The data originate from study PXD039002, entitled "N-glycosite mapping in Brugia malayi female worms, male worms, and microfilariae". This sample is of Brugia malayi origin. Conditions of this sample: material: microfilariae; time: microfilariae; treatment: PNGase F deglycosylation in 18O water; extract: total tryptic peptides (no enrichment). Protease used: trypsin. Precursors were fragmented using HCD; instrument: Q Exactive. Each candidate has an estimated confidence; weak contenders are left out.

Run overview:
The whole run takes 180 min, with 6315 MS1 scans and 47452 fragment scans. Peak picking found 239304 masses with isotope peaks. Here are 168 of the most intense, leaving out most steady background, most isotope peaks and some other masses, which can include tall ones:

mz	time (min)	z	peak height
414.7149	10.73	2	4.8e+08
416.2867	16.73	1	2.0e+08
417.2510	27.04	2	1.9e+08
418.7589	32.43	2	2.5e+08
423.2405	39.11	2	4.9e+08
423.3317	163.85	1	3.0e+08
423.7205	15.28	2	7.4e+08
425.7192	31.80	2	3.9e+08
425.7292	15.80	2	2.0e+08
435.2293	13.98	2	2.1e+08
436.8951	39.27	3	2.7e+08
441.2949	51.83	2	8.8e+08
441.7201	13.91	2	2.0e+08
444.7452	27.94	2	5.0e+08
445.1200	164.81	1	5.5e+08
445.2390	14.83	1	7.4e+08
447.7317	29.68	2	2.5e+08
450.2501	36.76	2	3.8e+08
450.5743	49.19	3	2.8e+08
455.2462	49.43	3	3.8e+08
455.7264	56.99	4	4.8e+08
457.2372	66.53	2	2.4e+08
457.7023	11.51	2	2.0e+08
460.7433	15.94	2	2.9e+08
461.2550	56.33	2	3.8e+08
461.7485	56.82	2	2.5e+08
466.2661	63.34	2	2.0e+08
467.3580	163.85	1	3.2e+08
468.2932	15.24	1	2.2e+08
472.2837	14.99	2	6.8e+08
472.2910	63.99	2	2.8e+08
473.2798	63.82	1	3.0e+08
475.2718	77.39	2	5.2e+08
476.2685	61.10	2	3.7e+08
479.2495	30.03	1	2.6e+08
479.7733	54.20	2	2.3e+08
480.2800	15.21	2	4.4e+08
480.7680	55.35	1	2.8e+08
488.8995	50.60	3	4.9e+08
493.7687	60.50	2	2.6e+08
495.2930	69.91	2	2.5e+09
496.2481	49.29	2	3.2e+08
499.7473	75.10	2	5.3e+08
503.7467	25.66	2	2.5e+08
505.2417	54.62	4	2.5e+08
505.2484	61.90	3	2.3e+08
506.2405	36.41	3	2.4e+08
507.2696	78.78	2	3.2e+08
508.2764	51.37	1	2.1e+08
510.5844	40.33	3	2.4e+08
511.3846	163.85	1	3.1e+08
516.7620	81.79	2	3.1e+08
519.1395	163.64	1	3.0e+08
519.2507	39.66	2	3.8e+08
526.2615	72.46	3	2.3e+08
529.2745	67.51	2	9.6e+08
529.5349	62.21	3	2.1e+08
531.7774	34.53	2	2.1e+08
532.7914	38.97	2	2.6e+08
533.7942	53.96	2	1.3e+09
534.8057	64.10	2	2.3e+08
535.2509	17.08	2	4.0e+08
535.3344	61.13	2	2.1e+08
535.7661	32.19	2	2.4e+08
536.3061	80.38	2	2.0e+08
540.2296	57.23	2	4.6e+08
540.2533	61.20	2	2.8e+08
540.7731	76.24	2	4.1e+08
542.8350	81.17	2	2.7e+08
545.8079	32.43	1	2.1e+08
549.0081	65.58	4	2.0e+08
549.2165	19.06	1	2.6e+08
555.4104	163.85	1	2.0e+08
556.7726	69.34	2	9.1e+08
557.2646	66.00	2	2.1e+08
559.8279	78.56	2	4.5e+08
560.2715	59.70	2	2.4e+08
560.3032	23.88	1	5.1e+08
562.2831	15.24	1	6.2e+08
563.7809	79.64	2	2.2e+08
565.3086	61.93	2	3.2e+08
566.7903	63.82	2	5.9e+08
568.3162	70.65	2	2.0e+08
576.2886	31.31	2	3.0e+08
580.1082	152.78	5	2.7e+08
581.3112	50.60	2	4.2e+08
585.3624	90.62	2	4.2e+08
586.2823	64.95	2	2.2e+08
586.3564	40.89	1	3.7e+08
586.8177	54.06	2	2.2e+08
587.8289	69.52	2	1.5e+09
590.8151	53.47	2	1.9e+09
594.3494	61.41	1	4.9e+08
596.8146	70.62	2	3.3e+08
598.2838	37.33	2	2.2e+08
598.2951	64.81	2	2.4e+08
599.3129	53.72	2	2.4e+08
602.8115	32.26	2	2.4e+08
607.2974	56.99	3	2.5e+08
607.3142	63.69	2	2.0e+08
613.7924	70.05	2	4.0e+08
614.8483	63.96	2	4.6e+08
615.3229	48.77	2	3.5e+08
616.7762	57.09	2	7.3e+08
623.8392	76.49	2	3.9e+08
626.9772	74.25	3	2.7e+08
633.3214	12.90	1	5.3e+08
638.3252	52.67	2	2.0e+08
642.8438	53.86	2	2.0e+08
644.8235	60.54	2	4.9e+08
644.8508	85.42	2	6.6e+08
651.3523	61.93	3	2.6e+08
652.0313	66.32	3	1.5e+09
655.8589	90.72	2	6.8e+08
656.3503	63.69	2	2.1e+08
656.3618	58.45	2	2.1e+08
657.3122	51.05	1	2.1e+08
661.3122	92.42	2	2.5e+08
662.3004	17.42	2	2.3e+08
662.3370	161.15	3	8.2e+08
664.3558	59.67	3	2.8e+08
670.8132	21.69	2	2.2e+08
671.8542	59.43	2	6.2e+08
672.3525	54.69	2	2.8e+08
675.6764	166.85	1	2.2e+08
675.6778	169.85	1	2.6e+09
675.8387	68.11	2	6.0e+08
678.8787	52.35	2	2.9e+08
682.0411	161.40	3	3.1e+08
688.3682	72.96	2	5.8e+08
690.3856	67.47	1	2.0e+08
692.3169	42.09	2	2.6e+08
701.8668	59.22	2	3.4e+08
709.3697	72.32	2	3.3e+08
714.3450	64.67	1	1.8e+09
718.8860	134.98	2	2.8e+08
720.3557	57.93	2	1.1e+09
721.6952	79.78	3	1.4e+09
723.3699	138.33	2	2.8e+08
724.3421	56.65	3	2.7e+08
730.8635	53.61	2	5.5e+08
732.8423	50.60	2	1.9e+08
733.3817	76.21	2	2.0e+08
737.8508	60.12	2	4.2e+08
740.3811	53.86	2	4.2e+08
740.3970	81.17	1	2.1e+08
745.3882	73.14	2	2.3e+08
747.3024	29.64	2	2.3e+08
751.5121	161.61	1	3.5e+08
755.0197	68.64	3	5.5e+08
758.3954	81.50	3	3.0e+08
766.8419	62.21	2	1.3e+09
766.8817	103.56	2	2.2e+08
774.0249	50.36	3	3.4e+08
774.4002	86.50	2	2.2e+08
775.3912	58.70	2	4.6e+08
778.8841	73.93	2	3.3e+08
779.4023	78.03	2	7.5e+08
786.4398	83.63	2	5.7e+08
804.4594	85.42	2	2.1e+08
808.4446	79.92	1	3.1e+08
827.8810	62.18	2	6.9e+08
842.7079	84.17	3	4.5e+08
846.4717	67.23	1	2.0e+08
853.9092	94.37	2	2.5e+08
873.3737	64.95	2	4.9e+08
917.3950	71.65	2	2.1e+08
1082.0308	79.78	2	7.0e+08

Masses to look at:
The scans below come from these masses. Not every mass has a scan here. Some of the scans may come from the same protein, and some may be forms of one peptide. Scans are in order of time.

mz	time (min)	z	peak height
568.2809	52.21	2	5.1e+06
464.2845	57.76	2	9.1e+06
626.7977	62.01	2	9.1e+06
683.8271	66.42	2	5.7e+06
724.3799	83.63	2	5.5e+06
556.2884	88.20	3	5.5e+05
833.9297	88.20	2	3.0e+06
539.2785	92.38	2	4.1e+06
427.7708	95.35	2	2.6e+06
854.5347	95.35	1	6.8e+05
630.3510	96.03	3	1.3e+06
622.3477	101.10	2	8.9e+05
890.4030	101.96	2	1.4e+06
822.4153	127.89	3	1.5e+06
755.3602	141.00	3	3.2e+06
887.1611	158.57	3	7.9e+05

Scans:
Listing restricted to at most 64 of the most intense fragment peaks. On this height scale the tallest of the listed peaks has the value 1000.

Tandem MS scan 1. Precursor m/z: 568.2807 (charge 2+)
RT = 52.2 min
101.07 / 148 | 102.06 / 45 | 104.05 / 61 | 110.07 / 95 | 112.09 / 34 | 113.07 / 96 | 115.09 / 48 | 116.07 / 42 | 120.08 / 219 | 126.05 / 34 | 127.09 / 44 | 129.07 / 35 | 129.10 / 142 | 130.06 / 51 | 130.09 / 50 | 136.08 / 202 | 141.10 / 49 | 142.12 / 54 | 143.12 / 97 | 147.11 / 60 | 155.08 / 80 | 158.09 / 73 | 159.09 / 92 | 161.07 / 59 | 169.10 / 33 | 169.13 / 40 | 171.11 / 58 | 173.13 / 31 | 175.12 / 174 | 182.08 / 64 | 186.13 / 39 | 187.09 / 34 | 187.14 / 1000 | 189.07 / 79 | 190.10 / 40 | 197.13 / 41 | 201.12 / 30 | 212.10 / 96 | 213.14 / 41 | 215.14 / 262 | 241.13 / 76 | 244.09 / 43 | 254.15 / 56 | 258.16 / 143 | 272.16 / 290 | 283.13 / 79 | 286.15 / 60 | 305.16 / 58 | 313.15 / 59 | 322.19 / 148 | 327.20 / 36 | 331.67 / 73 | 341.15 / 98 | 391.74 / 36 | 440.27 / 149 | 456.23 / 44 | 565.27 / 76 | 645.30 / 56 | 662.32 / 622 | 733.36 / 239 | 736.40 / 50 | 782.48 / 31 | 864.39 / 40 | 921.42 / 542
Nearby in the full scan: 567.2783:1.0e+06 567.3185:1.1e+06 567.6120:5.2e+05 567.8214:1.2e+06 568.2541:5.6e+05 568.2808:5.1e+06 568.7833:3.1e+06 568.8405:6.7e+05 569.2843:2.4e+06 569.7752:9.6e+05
Peak assignments: 187.14 a2 | 662.32 y6 | 921.42 y9 | 272.16 b3 | 215.14 b2 | 733.36 y7 | 120.08 immonium F | 175.12 y1 | 322.19 y2 | 341.15 int PGGE | 143.12 int LG-CO | 212.10 int PGG | 155.08 int PG | 189.07 int GM | 565.27 y5 | 331.67 y6 2+ | 158.09 y1-NH3 | 104.05 immonium M | 161.07 int GM-CO | 305.16 y2-NH3 | 171.11 int LG | 645.30 y6-NH3 | 254.15 b3-H2O | 141.10 int AP-CO | 102.06 immonium E | 127.09 int PG-CO | 456.23 b5-H2O | 244.09 int GGE | 197.13 b2-H2O | 864.39 y8 | 112.09 immonium R-NH3 | 169.10 int AP
Peptide call: TLGMAPGGEFR
Conf.: 0.99
Protein: Bm3903 (Bm3903, A0A0H5SHN4)

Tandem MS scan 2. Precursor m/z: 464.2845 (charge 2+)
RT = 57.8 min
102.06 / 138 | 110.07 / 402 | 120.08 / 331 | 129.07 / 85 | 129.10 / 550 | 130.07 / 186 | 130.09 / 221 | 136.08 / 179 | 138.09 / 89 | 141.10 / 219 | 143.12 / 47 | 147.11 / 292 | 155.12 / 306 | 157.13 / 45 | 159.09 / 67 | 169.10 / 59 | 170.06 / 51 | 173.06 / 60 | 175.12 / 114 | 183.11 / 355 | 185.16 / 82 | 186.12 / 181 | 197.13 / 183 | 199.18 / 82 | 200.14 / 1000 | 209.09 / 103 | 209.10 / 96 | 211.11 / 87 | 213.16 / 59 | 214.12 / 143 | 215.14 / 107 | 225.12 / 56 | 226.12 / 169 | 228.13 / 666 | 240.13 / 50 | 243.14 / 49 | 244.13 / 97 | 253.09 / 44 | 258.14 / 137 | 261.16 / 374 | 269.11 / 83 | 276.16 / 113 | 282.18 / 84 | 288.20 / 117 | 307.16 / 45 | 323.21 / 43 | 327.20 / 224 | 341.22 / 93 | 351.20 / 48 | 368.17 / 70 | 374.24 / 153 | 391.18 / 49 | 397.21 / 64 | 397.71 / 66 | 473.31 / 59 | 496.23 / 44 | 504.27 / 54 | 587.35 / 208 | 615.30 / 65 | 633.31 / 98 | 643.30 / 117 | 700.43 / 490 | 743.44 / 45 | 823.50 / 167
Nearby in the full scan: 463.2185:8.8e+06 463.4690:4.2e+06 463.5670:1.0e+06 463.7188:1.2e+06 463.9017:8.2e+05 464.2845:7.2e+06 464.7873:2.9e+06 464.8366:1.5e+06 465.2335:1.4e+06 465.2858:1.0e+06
Peak assignments: 200.14 a2 | 228.13 b2 | 129.10 y1-H2O | 700.43 y6 | 261.16 y2 | 147.11 y1 | 327.20 int LNV | 130.09 y1-NH3 | 587.35 y5 | 374.24 y3 | 244.13 y2-NH3 | 341.22 b3 | 211.11 b2-NH3 | 473.31 y4 | 243.14 y2-H2O | 323.21 b3-H2O
Peptide call: NLLNVINK
Conf.: 0.99
Protein: Methionine aminopeptidase 2 (bma-map-2, A0A0H5SJL5)
Another precursor seems to contribute: VMHAGFIEIDEK, 3+, precursor 463.57. Ions: 276.16 y2 | 368.17 b3 | 391.18 y3 | 496.23 b5 | 504.27 y4 | 633.31 y5 | 643.30 b6

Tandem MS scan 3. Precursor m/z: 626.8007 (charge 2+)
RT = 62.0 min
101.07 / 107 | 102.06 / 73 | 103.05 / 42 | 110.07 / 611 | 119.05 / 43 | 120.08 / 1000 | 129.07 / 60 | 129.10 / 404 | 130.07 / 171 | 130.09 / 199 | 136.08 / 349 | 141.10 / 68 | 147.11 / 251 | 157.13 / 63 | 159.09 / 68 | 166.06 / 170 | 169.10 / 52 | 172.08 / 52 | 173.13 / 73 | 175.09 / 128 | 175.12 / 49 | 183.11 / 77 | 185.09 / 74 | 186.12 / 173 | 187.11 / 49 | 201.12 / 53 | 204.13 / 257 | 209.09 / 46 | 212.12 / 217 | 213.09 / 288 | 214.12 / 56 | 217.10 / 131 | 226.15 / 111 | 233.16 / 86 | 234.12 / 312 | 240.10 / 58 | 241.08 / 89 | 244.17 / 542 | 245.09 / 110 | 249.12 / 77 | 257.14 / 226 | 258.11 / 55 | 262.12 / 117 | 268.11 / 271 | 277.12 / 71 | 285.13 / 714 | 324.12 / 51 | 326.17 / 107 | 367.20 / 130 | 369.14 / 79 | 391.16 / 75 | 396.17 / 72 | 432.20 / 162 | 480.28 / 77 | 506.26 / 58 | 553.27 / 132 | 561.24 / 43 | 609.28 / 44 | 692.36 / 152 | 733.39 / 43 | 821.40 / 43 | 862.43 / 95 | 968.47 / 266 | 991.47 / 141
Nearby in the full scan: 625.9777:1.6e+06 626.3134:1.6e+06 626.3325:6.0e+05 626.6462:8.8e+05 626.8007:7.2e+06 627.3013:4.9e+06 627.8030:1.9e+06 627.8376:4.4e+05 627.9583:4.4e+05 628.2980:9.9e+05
Peak assignments: 120.08 immonium F | 285.13 b2 | 110.07 immonium H | 129.10 y1-H2O | 136.08 immonium Y | 213.09 int PD | 968.47 y8 | 204.13 y2 | 147.11 y1 | 257.14 a2 | 130.09 y1-NH3 | 186.12 y2-H2O | 432.20 b3 | 692.36 y6 | 553.27 y9 2+ | 367.20 y3 | 326.17 int PDL | 480.28 y4 | 249.12 int FE-CO | 185.09 int PD-CO | 102.06 immonium E | 277.12 int FE | 187.11 y2-NH3 | 561.24 b4 | 821.40 y7
Peptide call: FHFEPDLYGK
Conf.: 0.99
Protein: Glutathione peroxidase (Bm5237, A0A4E9FJY0)

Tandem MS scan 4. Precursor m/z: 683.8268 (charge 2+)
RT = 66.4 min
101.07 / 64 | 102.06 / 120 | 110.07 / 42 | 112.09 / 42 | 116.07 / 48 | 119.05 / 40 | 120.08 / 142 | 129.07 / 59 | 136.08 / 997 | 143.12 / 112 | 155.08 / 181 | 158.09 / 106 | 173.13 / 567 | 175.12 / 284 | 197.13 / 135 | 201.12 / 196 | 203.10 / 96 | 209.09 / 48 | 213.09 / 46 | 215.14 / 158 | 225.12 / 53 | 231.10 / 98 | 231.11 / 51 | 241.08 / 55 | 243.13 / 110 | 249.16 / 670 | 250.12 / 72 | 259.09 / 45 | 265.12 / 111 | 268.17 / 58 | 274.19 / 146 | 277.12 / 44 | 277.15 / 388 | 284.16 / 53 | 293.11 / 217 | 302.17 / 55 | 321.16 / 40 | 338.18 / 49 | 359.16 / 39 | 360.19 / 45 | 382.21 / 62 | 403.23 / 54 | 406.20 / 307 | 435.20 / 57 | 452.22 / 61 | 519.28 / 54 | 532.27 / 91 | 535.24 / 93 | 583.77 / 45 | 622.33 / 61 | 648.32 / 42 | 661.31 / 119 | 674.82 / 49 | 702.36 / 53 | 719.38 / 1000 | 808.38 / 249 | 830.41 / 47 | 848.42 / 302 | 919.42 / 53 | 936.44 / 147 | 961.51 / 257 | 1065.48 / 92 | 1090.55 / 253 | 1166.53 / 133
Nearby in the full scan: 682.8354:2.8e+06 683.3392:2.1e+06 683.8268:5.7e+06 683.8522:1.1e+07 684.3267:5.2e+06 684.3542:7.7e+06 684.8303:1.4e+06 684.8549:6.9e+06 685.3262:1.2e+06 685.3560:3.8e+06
Peak assignments: 173.13 a2 | 175.12 y1 | 808.38 y6 | 201.12 b2 | 936.44 y7 | 274.19 y2 | 120.08 immonium F | 1166.53 y9 | 102.06 immonium E | 661.31 y5 | 158.09 y1-NH3 | 1065.48 y8 | 532.27 y4 | 101.07 immonium Q | 302.17 b3 | 403.23 y3 | 284.16 b3-H2O | 919.42 y7-NH3 | 674.82 precursor-H2O 2+ | 583.77 y9 2+ | 112.09 immonium R-NH3 | 359.16 int TEQ
Peptide call: SLTEQFEEEVR
Conf.: 0.99
Protein: Methionine aminopeptidase 2 (bma-map-2, A0A0H5SJL5)
Another precursor seems to contribute: IYEIEPGINYR, 2+, precursor 683.85. Ions: 277.15 b2 | 338.18 y2 | 406.20 b3 | 452.22 y3 | 519.28 b4 | 622.33 y5 | 648.32 b5 | 719.38 y6 | 848.42 y7 | 961.51 y8 | 1090.55 y9

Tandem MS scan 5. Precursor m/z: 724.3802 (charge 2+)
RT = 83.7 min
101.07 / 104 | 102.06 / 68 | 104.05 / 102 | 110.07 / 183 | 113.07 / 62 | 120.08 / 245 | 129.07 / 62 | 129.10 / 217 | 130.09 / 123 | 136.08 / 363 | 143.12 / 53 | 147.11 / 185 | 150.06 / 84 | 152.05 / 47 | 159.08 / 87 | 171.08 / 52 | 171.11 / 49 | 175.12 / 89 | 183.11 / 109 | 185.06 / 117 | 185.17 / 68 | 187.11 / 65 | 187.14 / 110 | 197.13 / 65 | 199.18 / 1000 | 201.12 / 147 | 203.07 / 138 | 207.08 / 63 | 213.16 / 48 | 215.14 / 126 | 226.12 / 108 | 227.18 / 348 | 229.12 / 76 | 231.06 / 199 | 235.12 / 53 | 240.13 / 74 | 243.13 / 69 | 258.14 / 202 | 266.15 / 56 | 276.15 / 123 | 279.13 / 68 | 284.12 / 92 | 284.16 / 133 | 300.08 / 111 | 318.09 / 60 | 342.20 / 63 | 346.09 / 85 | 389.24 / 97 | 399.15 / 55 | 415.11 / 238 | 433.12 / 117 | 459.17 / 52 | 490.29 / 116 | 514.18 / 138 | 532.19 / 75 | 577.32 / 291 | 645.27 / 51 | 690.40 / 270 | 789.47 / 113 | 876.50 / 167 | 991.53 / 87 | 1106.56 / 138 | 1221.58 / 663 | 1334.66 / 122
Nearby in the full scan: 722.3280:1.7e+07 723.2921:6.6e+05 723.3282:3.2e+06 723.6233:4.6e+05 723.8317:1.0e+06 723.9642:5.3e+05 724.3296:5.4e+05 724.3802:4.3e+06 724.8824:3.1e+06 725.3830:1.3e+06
Peak assignments: 199.18 a2 | 1221.58 y11 | 227.18 b2 | 577.32 y5 | 690.40 y6 | 129.10 y1-H2O | 258.14 y2-H2O | 231.06 int DD | 147.11 y1 | 876.50 y8 | 201.12 int IS | 203.07 int DS | 1106.56 y10 | 215.14 int TL | 130.09 y1-NH3 | 276.15 y2 | 1334.66 y12 | 433.12 int DDDS | 185.06 int DS-H2O | 490.29 y4 | 789.47 y7 | 300.08 int DDS-H2O | 187.14 int TL-CO | 183.11 int IS-H2O | 389.24 y3 | 991.53 y9 | 346.09 int DDD | 229.12 int LD | 243.13 int LE | 185.17 int VI-CO | 102.06 immonium E | 187.11 int SV | 197.13 int TL-H2O | 342.20 b3 | 318.09 int DDS | 459.17 int LDDD | 213.16 int VI
Peptide call: ILDDDSVISTLEK
Conf.: 0.99
Protein: Dynein heavy chain, cytoplasmic (Bma-dhc-1, A0A1P6C721)

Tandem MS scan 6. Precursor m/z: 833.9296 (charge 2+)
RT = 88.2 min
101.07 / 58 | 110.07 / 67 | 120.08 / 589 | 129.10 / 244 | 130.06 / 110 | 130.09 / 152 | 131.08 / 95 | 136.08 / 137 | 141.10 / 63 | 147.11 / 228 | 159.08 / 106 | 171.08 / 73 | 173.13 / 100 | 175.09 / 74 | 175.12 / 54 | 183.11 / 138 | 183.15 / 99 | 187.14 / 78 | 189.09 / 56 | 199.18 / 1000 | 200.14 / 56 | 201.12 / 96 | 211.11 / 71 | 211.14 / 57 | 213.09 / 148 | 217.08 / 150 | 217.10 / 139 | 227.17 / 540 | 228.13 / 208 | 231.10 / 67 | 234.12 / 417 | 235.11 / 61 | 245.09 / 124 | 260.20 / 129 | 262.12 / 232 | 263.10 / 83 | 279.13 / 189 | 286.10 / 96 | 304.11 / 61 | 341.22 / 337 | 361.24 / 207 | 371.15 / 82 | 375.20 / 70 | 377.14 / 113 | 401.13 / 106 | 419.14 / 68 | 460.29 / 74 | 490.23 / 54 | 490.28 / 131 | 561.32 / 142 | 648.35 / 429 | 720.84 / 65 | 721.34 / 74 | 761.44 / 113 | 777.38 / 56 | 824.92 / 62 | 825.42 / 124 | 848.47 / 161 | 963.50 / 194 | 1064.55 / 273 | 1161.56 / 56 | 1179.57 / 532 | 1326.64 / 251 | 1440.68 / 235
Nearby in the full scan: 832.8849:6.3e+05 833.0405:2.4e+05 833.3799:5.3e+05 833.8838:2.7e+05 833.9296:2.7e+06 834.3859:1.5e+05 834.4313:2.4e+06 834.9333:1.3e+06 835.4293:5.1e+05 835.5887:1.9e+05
Peak assignments: 199.18 a2 | 120.08 immonium F | 227.17 b2 | 1179.57 y11 | 648.35 y6 | 234.12 int NF-CO | 341.22 b3 | 1064.55 y10 | 1326.64 y12 | 129.10 y1-H2O | 1440.68 y13 | 262.12 int NF | 147.11 y1 | 228.13 int LN | 361.24 y3 | 963.50 y9 | 848.47 y8 | 130.09 y1-NH3 | 217.08 int DT | 213.09 int ET-H2O | 561.32 y5 | 183.11 int SI-H2O | 490.28 y4 | 260.20 y2 | 825.42 precursor-NH3 2+ | 761.44 y7 | 377.14 int NFD | 159.08 int SA | 173.13 int SI-CO | 286.10 int TDS-H2O | 201.12 int SI | 131.08 int SA-CO | 263.10 int FD | 721.34 y13 2+ isotope | 375.20 int LNF | 419.14 int DTDS | 231.10 int ET | 720.84 y13 2+ | 824.92 precursor-H2O 2+ | 304.11 int TDS | 235.11 int FD-CO | 200.14 int LN-CO | 777.38 y14 2+ | 1161.56 y11-H2O | 189.09 int DT-CO | 490.23 int LNFD
Peptide call: ILNFDTDSISAETLK
Conf.: 0.99
Protein: Dynein heavy chain, cytoplasmic (Bma-dhc-1, A0A1P6C721)

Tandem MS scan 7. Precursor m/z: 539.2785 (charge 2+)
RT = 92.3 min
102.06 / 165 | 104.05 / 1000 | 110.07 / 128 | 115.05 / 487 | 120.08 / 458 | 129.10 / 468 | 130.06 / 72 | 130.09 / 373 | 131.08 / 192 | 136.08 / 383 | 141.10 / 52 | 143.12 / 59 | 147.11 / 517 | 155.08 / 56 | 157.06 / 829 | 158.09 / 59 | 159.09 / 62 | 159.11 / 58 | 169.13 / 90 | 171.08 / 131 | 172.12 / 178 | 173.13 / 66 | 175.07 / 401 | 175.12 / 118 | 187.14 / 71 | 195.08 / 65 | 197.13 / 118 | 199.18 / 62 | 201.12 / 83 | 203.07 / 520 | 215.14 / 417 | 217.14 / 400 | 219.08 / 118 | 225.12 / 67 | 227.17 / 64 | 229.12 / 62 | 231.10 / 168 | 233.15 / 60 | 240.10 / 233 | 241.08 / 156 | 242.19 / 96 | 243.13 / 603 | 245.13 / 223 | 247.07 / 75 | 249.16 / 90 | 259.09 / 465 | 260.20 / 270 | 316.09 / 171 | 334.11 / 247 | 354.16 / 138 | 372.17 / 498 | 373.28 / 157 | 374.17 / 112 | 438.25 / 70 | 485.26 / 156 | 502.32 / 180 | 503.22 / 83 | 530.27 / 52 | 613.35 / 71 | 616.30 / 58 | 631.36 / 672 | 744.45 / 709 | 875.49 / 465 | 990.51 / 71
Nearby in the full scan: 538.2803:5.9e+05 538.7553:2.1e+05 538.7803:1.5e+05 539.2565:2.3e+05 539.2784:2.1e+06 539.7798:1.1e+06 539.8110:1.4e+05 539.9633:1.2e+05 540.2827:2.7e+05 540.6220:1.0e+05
Peak assignments: 104.05 immonium M | 744.45 y6 | 631.36 y5 | 243.13 int LE | 203.07 b2 | 147.11 y1 | 372.17 int LEE | 129.10 y1-H2O | 259.09 int EE | 875.49 y7 | 215.14 int LE-CO | 175.07 a2 | 217.14 int ML-CO | 130.09 y1-NH3 | 260.20 y2 | 334.11 b3 | 245.13 int ML | 502.32 y4 | 316.09 b3-H2O | 231.10 int EE-CO | 102.06 immonium E | 373.28 y3 | 241.08 int EE-H2O | 485.26 int LEEL | 354.16 int LEE-H2O | 219.08 int DM-CO | 374.17 int MLE | 242.19 y2-H2O | 503.22 int MLEE | 247.07 int DM | 990.51 y8 | 613.35 y5-H2O | 438.25 y7 2+ | 225.12 int LE-H2O | 227.17 int LL | 199.18 int LL-CO | 530.27 precursor-H2O 2+
Peptide call: SDMLEELLK
Conf.: 0.99
Protein: Bm3903 (Bm3903, A0A0H5SHN4)

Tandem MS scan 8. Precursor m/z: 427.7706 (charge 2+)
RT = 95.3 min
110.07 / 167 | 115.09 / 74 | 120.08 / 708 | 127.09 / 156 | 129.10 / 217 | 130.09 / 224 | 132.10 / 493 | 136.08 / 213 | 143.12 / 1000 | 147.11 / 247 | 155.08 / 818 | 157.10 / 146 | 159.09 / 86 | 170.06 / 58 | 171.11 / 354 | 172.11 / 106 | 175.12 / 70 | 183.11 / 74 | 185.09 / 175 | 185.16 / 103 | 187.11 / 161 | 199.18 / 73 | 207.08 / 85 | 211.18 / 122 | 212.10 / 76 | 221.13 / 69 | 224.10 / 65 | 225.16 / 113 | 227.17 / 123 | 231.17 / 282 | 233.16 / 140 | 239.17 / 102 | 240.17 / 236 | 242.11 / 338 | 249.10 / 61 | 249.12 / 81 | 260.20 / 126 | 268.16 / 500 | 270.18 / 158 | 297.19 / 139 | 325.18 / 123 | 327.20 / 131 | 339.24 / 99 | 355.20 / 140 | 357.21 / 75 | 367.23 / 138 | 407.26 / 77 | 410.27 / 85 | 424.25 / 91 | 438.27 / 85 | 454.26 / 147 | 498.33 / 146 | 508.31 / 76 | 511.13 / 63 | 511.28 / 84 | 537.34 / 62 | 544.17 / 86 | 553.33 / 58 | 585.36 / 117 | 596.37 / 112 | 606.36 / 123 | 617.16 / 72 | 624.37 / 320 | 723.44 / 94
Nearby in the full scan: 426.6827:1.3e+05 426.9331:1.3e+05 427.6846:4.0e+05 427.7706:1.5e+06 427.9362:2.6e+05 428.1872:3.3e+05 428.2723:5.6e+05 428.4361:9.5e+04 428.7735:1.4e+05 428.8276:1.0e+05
Peak assignments: 143.12 a2 | 268.16 int PGI | 132.10 y1 | 171.11 b2 | 242.11 int SPG | 624.37 b7 | 231.17 y2 | 270.18 b3 | 454.26 b5 | 498.33 y5 | 355.20 int SPGI | 367.23 int PGIV | 606.36 b7-H2O | 585.36 y6 | 596.37 a7 | 723.44 b8 | 511.28 b6 | 357.21 b4 | 224.10 int SPG-H2O
Peptide call: GLVSPGIVL
Conf.: 0.99
Protein: Actin-related protein 2/3 complex subunit 3 (Bma-arx-5, A0A4E9F512)

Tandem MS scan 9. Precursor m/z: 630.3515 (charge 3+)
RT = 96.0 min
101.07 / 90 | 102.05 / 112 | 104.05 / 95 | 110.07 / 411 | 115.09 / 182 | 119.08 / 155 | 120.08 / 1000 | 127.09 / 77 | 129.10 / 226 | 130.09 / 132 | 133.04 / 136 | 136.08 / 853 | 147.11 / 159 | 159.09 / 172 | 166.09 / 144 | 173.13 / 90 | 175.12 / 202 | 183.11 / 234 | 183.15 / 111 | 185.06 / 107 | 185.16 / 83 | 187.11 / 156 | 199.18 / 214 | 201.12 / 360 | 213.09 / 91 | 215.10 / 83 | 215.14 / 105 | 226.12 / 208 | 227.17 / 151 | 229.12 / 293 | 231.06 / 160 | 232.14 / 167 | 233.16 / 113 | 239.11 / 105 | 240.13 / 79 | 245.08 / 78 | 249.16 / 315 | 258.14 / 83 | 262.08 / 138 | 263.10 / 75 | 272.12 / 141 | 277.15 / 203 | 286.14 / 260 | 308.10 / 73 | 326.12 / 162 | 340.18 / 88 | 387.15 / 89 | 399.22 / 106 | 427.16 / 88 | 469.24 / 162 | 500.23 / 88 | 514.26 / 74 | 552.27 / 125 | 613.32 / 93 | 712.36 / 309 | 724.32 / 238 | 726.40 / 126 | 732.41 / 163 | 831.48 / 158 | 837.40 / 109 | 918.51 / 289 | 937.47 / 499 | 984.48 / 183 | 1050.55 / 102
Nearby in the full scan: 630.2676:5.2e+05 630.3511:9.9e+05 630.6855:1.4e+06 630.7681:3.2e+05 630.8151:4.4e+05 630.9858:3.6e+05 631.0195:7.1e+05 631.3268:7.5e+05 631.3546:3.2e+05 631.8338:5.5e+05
Peak assignments: 937.47 y8 | 110.07 immonium H | 201.12 a2 | 712.36 y6 | 229.12 b2 | 286.14 int GDL | 129.10 y1-H2O | 469.24 y8 2+ | 147.11 y1 | 272.12 int DVG | 130.09 y1-NH3 | 726.40 b7 | 102.05 immonium E | 399.22 int GDLL | 1050.55 y9 | 613.32 b6 | 101.07 immonium Q | 387.15 int DVGD | 500.23 b5 | 258.14 y2-H2O | 514.26 y4
Peptide call: IDVGDLLIIPQPTHTEK
Conf.: 0.99
Protein: Bm3903 (Bm3903, A0A0H5SHN4)

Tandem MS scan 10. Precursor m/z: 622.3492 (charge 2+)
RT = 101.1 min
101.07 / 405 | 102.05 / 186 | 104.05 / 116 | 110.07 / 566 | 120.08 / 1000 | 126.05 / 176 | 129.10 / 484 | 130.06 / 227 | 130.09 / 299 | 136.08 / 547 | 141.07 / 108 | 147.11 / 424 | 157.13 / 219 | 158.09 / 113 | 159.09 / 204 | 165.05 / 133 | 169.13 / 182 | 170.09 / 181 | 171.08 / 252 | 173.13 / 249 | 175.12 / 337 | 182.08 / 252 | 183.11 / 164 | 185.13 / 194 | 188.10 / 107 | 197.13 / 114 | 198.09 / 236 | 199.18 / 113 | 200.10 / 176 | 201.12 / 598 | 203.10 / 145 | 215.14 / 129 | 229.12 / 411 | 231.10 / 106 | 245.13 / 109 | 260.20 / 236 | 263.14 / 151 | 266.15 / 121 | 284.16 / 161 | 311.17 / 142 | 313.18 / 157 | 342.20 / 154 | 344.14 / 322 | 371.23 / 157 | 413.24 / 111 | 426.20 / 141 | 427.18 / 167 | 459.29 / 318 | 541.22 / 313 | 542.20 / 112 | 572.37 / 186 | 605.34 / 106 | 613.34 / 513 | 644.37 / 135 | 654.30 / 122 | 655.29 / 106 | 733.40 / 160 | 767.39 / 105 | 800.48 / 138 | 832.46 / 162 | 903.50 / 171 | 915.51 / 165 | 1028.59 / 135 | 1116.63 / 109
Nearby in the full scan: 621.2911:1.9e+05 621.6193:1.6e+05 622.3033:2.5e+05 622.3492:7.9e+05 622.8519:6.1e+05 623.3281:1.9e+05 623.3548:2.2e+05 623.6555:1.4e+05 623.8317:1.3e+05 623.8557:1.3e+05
Peak assignments: 613.34 precursor-H2O 2+ | 129.10 y1-H2O | 147.11 y1 | 101.07 a1 | 344.14 int LDD | 459.29 y4 | 541.22 b5-H2O | 130.09 y1-NH3 | 260.20 y2 | 198.09 b2-H2O | 572.37 y5 | 427.18 b4-NH3 | 915.51 y8 | 371.23 y3-NH3 | 313.18 int LAQ | 342.20 int DLL | 311.17 b3-H2O | 426.20 b4-H2O | 800.48 y7 | 1028.59 y9 | 654.30 b6-H2O | 542.20 b5-NH3 | 413.24 int DLLA | 188.10 a2 | 655.29 b6-NH3 | 767.39 b7-H2O
Peptide call: QSLDDLLAQLK
Conf.: 0.99
Protein: Dynein heavy chain, cytoplasmic (Bma-dhc-1, A0A1P6C721)

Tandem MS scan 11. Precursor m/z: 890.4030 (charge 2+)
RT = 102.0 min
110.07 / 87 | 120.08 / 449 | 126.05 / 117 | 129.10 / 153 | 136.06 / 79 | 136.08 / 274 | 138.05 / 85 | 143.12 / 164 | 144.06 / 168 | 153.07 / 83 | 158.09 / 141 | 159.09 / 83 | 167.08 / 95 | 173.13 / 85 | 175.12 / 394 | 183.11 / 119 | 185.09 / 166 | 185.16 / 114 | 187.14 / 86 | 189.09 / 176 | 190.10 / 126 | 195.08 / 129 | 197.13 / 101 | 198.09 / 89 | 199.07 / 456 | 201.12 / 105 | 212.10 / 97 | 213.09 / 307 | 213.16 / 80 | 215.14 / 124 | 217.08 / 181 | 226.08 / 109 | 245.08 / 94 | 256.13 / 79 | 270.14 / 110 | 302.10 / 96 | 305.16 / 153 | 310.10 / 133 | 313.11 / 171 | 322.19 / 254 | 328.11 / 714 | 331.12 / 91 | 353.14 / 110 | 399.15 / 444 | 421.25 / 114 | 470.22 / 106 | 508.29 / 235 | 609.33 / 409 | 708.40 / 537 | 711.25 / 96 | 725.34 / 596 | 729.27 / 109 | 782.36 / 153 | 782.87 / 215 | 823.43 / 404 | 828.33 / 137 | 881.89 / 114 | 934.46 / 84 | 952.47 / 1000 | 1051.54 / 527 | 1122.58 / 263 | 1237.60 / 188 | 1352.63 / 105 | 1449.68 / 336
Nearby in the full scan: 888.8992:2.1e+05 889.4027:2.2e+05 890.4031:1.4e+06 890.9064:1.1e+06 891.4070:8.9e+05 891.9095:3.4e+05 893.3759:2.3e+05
Peak assignments: 952.47 y8 | 328.11 int PDD | 725.34 y13 2+ | 708.40 y6 | 1051.54 y9 | 199.07 b2-H2O | 120.08 immonium F | 399.15 int PDDA | 609.33 y5 | 823.43 y7 | 175.12 y1 | 1449.68 y13 | 213.09 int PD | 1122.58 y10 | 322.19 y2 | 508.29 y4 | 782.87 y14 2+ isotope | 1237.60 y11 | 217.08 b2 | 189.09 a2 | 313.11 b3-H2O | 185.09 int PD-CO | 305.16 y2-NH3 | 782.36 y14 2+ | 158.09 y1-NH3 | 828.33 b8 | 183.11 int VT-H2O | 881.89 precursor-NH3 2+ | 421.25 y3 | 729.27 b7 | 201.12 int VT | 1352.63 y12 | 212.10 int NP | 302.10 int DDA | 711.25 b7-H2O | 245.08 int ED | 331.12 b3 | 173.13 int VT-CO | 934.46 y8-H2O
Peptide call: DTNPDDAVEDVTSVFR
Conf.: 0.99
Protein: Dynein heavy chain, cytoplasmic (Bma-dhc-1, A0A1P6C721)

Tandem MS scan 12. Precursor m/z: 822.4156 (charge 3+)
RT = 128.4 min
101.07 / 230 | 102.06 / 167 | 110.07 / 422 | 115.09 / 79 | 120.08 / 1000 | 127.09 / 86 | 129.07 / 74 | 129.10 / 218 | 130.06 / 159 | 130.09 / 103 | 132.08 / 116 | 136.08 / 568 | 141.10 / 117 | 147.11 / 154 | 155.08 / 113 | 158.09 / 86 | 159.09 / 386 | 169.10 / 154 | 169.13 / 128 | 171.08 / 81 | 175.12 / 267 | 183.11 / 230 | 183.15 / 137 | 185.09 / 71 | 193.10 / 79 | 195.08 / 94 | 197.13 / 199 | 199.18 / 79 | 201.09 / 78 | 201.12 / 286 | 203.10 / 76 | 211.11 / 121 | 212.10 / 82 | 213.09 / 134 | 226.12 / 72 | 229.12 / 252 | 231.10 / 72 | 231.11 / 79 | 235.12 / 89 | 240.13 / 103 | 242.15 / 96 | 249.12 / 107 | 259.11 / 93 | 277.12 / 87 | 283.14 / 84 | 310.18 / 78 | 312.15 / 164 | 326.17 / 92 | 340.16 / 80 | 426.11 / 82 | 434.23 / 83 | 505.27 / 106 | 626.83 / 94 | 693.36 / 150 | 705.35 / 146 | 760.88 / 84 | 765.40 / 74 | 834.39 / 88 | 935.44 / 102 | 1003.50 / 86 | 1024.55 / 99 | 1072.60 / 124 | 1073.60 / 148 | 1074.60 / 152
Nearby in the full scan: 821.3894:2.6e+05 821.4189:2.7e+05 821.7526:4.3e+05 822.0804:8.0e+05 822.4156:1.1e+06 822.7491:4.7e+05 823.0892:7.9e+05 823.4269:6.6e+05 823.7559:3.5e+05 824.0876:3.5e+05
Peak assignments: 120.08 immonium F | 175.12 y1 | 102.06 immonium E | 693.36 b6 | 705.35 y7 | 183.15 a2 | 505.27 y5 | 935.44 y9 | 1024.55 b9 | 626.83 b11 2+ | 326.17 int PDI | 834.39 y8 | 158.09 y1-NH3 | 434.23 y4
Peptide call: IPNRPDIAFVEFETEAEATSAR via the M+2 peak
Conf.: 0.90
Protein: Bm4907 (Bm4907, A0A0K0JGP2)

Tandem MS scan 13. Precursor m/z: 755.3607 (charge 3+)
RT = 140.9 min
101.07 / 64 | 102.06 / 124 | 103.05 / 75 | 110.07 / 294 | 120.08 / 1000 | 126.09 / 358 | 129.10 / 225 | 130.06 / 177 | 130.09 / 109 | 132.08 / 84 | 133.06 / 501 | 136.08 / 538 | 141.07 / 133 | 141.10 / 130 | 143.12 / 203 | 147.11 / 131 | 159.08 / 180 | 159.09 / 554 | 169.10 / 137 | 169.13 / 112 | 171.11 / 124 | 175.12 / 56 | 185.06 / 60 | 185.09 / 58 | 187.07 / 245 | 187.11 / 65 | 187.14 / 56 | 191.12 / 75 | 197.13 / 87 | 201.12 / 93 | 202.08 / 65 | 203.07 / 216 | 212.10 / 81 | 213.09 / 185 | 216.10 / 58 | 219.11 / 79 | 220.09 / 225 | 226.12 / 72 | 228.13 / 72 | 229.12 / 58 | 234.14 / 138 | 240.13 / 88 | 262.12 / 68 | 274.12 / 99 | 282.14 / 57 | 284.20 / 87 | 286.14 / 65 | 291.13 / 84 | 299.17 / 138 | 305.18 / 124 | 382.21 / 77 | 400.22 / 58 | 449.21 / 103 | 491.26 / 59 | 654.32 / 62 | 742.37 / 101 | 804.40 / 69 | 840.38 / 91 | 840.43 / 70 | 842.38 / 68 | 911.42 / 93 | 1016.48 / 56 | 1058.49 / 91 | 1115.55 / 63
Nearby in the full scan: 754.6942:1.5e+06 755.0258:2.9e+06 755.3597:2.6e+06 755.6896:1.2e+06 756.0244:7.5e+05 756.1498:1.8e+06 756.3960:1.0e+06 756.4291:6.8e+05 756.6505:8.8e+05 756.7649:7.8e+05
Peak assignments: no ion series assigned
Peptide call: unassigned
Seems to contain ions of: GEVSGIGIFNTEFAADYWASK, 3+, precursor 754.70. Ions: 147.11 y1 | 187.07 b2 | 234.14 y2 | 286.14 b3 | 305.18 y3 | 491.26 y4 | 654.32 y5 | 911.42 y8 | 1058.49 y9

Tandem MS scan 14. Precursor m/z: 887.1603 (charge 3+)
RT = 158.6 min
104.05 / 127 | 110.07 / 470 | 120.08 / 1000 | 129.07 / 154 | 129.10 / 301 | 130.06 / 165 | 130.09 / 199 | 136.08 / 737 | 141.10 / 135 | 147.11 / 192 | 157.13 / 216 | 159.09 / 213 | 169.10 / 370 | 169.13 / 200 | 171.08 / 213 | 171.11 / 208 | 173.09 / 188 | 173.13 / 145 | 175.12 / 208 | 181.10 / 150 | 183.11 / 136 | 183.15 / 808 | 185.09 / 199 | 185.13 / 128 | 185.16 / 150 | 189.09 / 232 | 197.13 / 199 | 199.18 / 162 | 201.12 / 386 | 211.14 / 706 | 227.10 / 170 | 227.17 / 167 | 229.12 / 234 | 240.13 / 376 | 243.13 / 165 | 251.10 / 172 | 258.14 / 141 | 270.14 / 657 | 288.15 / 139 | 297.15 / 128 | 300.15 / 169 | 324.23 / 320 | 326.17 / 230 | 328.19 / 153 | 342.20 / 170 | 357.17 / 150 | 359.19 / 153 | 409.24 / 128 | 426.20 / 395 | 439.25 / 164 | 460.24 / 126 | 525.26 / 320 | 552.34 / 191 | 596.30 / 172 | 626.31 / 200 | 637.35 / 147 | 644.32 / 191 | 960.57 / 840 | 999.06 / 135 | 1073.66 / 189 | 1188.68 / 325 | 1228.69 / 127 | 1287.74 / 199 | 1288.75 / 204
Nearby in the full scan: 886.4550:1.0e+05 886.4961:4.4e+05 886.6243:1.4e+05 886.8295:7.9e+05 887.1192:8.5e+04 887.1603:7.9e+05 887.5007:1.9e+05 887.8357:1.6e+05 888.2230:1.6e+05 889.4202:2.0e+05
Peak assignments: 960.57 y8 | 136.08 immonium Y | 270.14 b3-H2O | 426.20 int PAAGE | 240.13 int PAA | 1188.68 y10 | 324.23 int IPI | 525.26 int PAAGEV | 129.10 y1-H2O | 189.09 b2 | 326.17 int DIP | 171.08 b2-H2O | 1288.75 y11 isotope | 1287.74 y11 | 130.09 y1-NH3 | 147.11 y1 | 644.32 b7-H2O | 552.34 int PILLD | 1073.66 y9 | 342.20 int LLD | 300.15 int TTP | 439.25 int DIPI | 328.19 int LVD | 359.19 b4 | 357.17 int AGEV | 637.35 y5 | 288.15 b3 | 297.15 int PAAG | 409.24 y3 | 460.24 b5
Peptide call: STVATTTPAAGEVALVDIPILLDYVK via the M+2 peak
Conf.: 0.90
Protein: Dynein heavy chain, cytoplasmic (Bma-dhc-1, A0A1P6C721)

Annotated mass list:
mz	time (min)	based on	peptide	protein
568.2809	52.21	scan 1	TLGMAPGGEFR	Bm3903 (A0A0H5SHN4)
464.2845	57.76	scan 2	NLLNVINK	bma-map-2
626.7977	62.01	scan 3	FHFEPDLYGK	Glutathione peroxidase (A0A4E9FJY0)
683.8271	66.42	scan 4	SLTEQFEEEVR	bma-map-2
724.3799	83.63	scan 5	ILDDDSVISTLEK	Bma-dhc-1
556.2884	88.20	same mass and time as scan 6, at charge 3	ILNFDTDSISAETLK	Bma-dhc-1
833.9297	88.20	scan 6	ILNFDTDSISAETLK	Bma-dhc-1
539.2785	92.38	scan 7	SDMLEELLK	Bm3903 (A0A0H5SHN4)
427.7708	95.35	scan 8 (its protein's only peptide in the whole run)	GLVSPGIVL	Bma-arx-5 (rests on one peptide)
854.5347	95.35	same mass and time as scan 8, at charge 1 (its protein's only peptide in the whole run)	GLVSPGIVL	Bma-arx-5 (rests on one peptide)
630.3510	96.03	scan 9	IDVGDLLIIPQPTHTEK	Bm3903 (A0A0H5SHN4)
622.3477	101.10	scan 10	QSLDDLLAQLK	Bma-dhc-1
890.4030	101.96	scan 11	DTNPDDAVEDVTSVFR	Bma-dhc-1
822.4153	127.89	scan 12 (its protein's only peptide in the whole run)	IPNRPDIAFVEFETEAEATSAR via the M+2 peak	Bm4907 (A0A0K0JGP2) (rests on one peptide)
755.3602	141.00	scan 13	no label	-
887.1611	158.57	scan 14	STVATTTPAAGEVALVDIPILLDYVK via the M+2 peak	Bma-dhc-1

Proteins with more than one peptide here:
- Scans 1, 7 and 9: 3 peptides of Bm3903 (Bm3903, A0A0H5SHN4). These scans cover residues 281-291, 354-362 and 434-450 of its 484 residues.
- Scans 2 and 4: 2 peptides of Methionine aminopeptidase 2 (bma-map-2, A0A0H5SJL5). These scans cover residues 63-73 and 361-368 of its 438 residues.
- Scans 5, 6, 10, 11 and 14: 5 peptides of Dynein heavy chain, cytoplasmic (Bma-dhc-1, A0A1P6C721). These scans cover residues 9-34, 79-94, 1330-1340, 3306-3320 and 3714-3726 of its 4582 residues.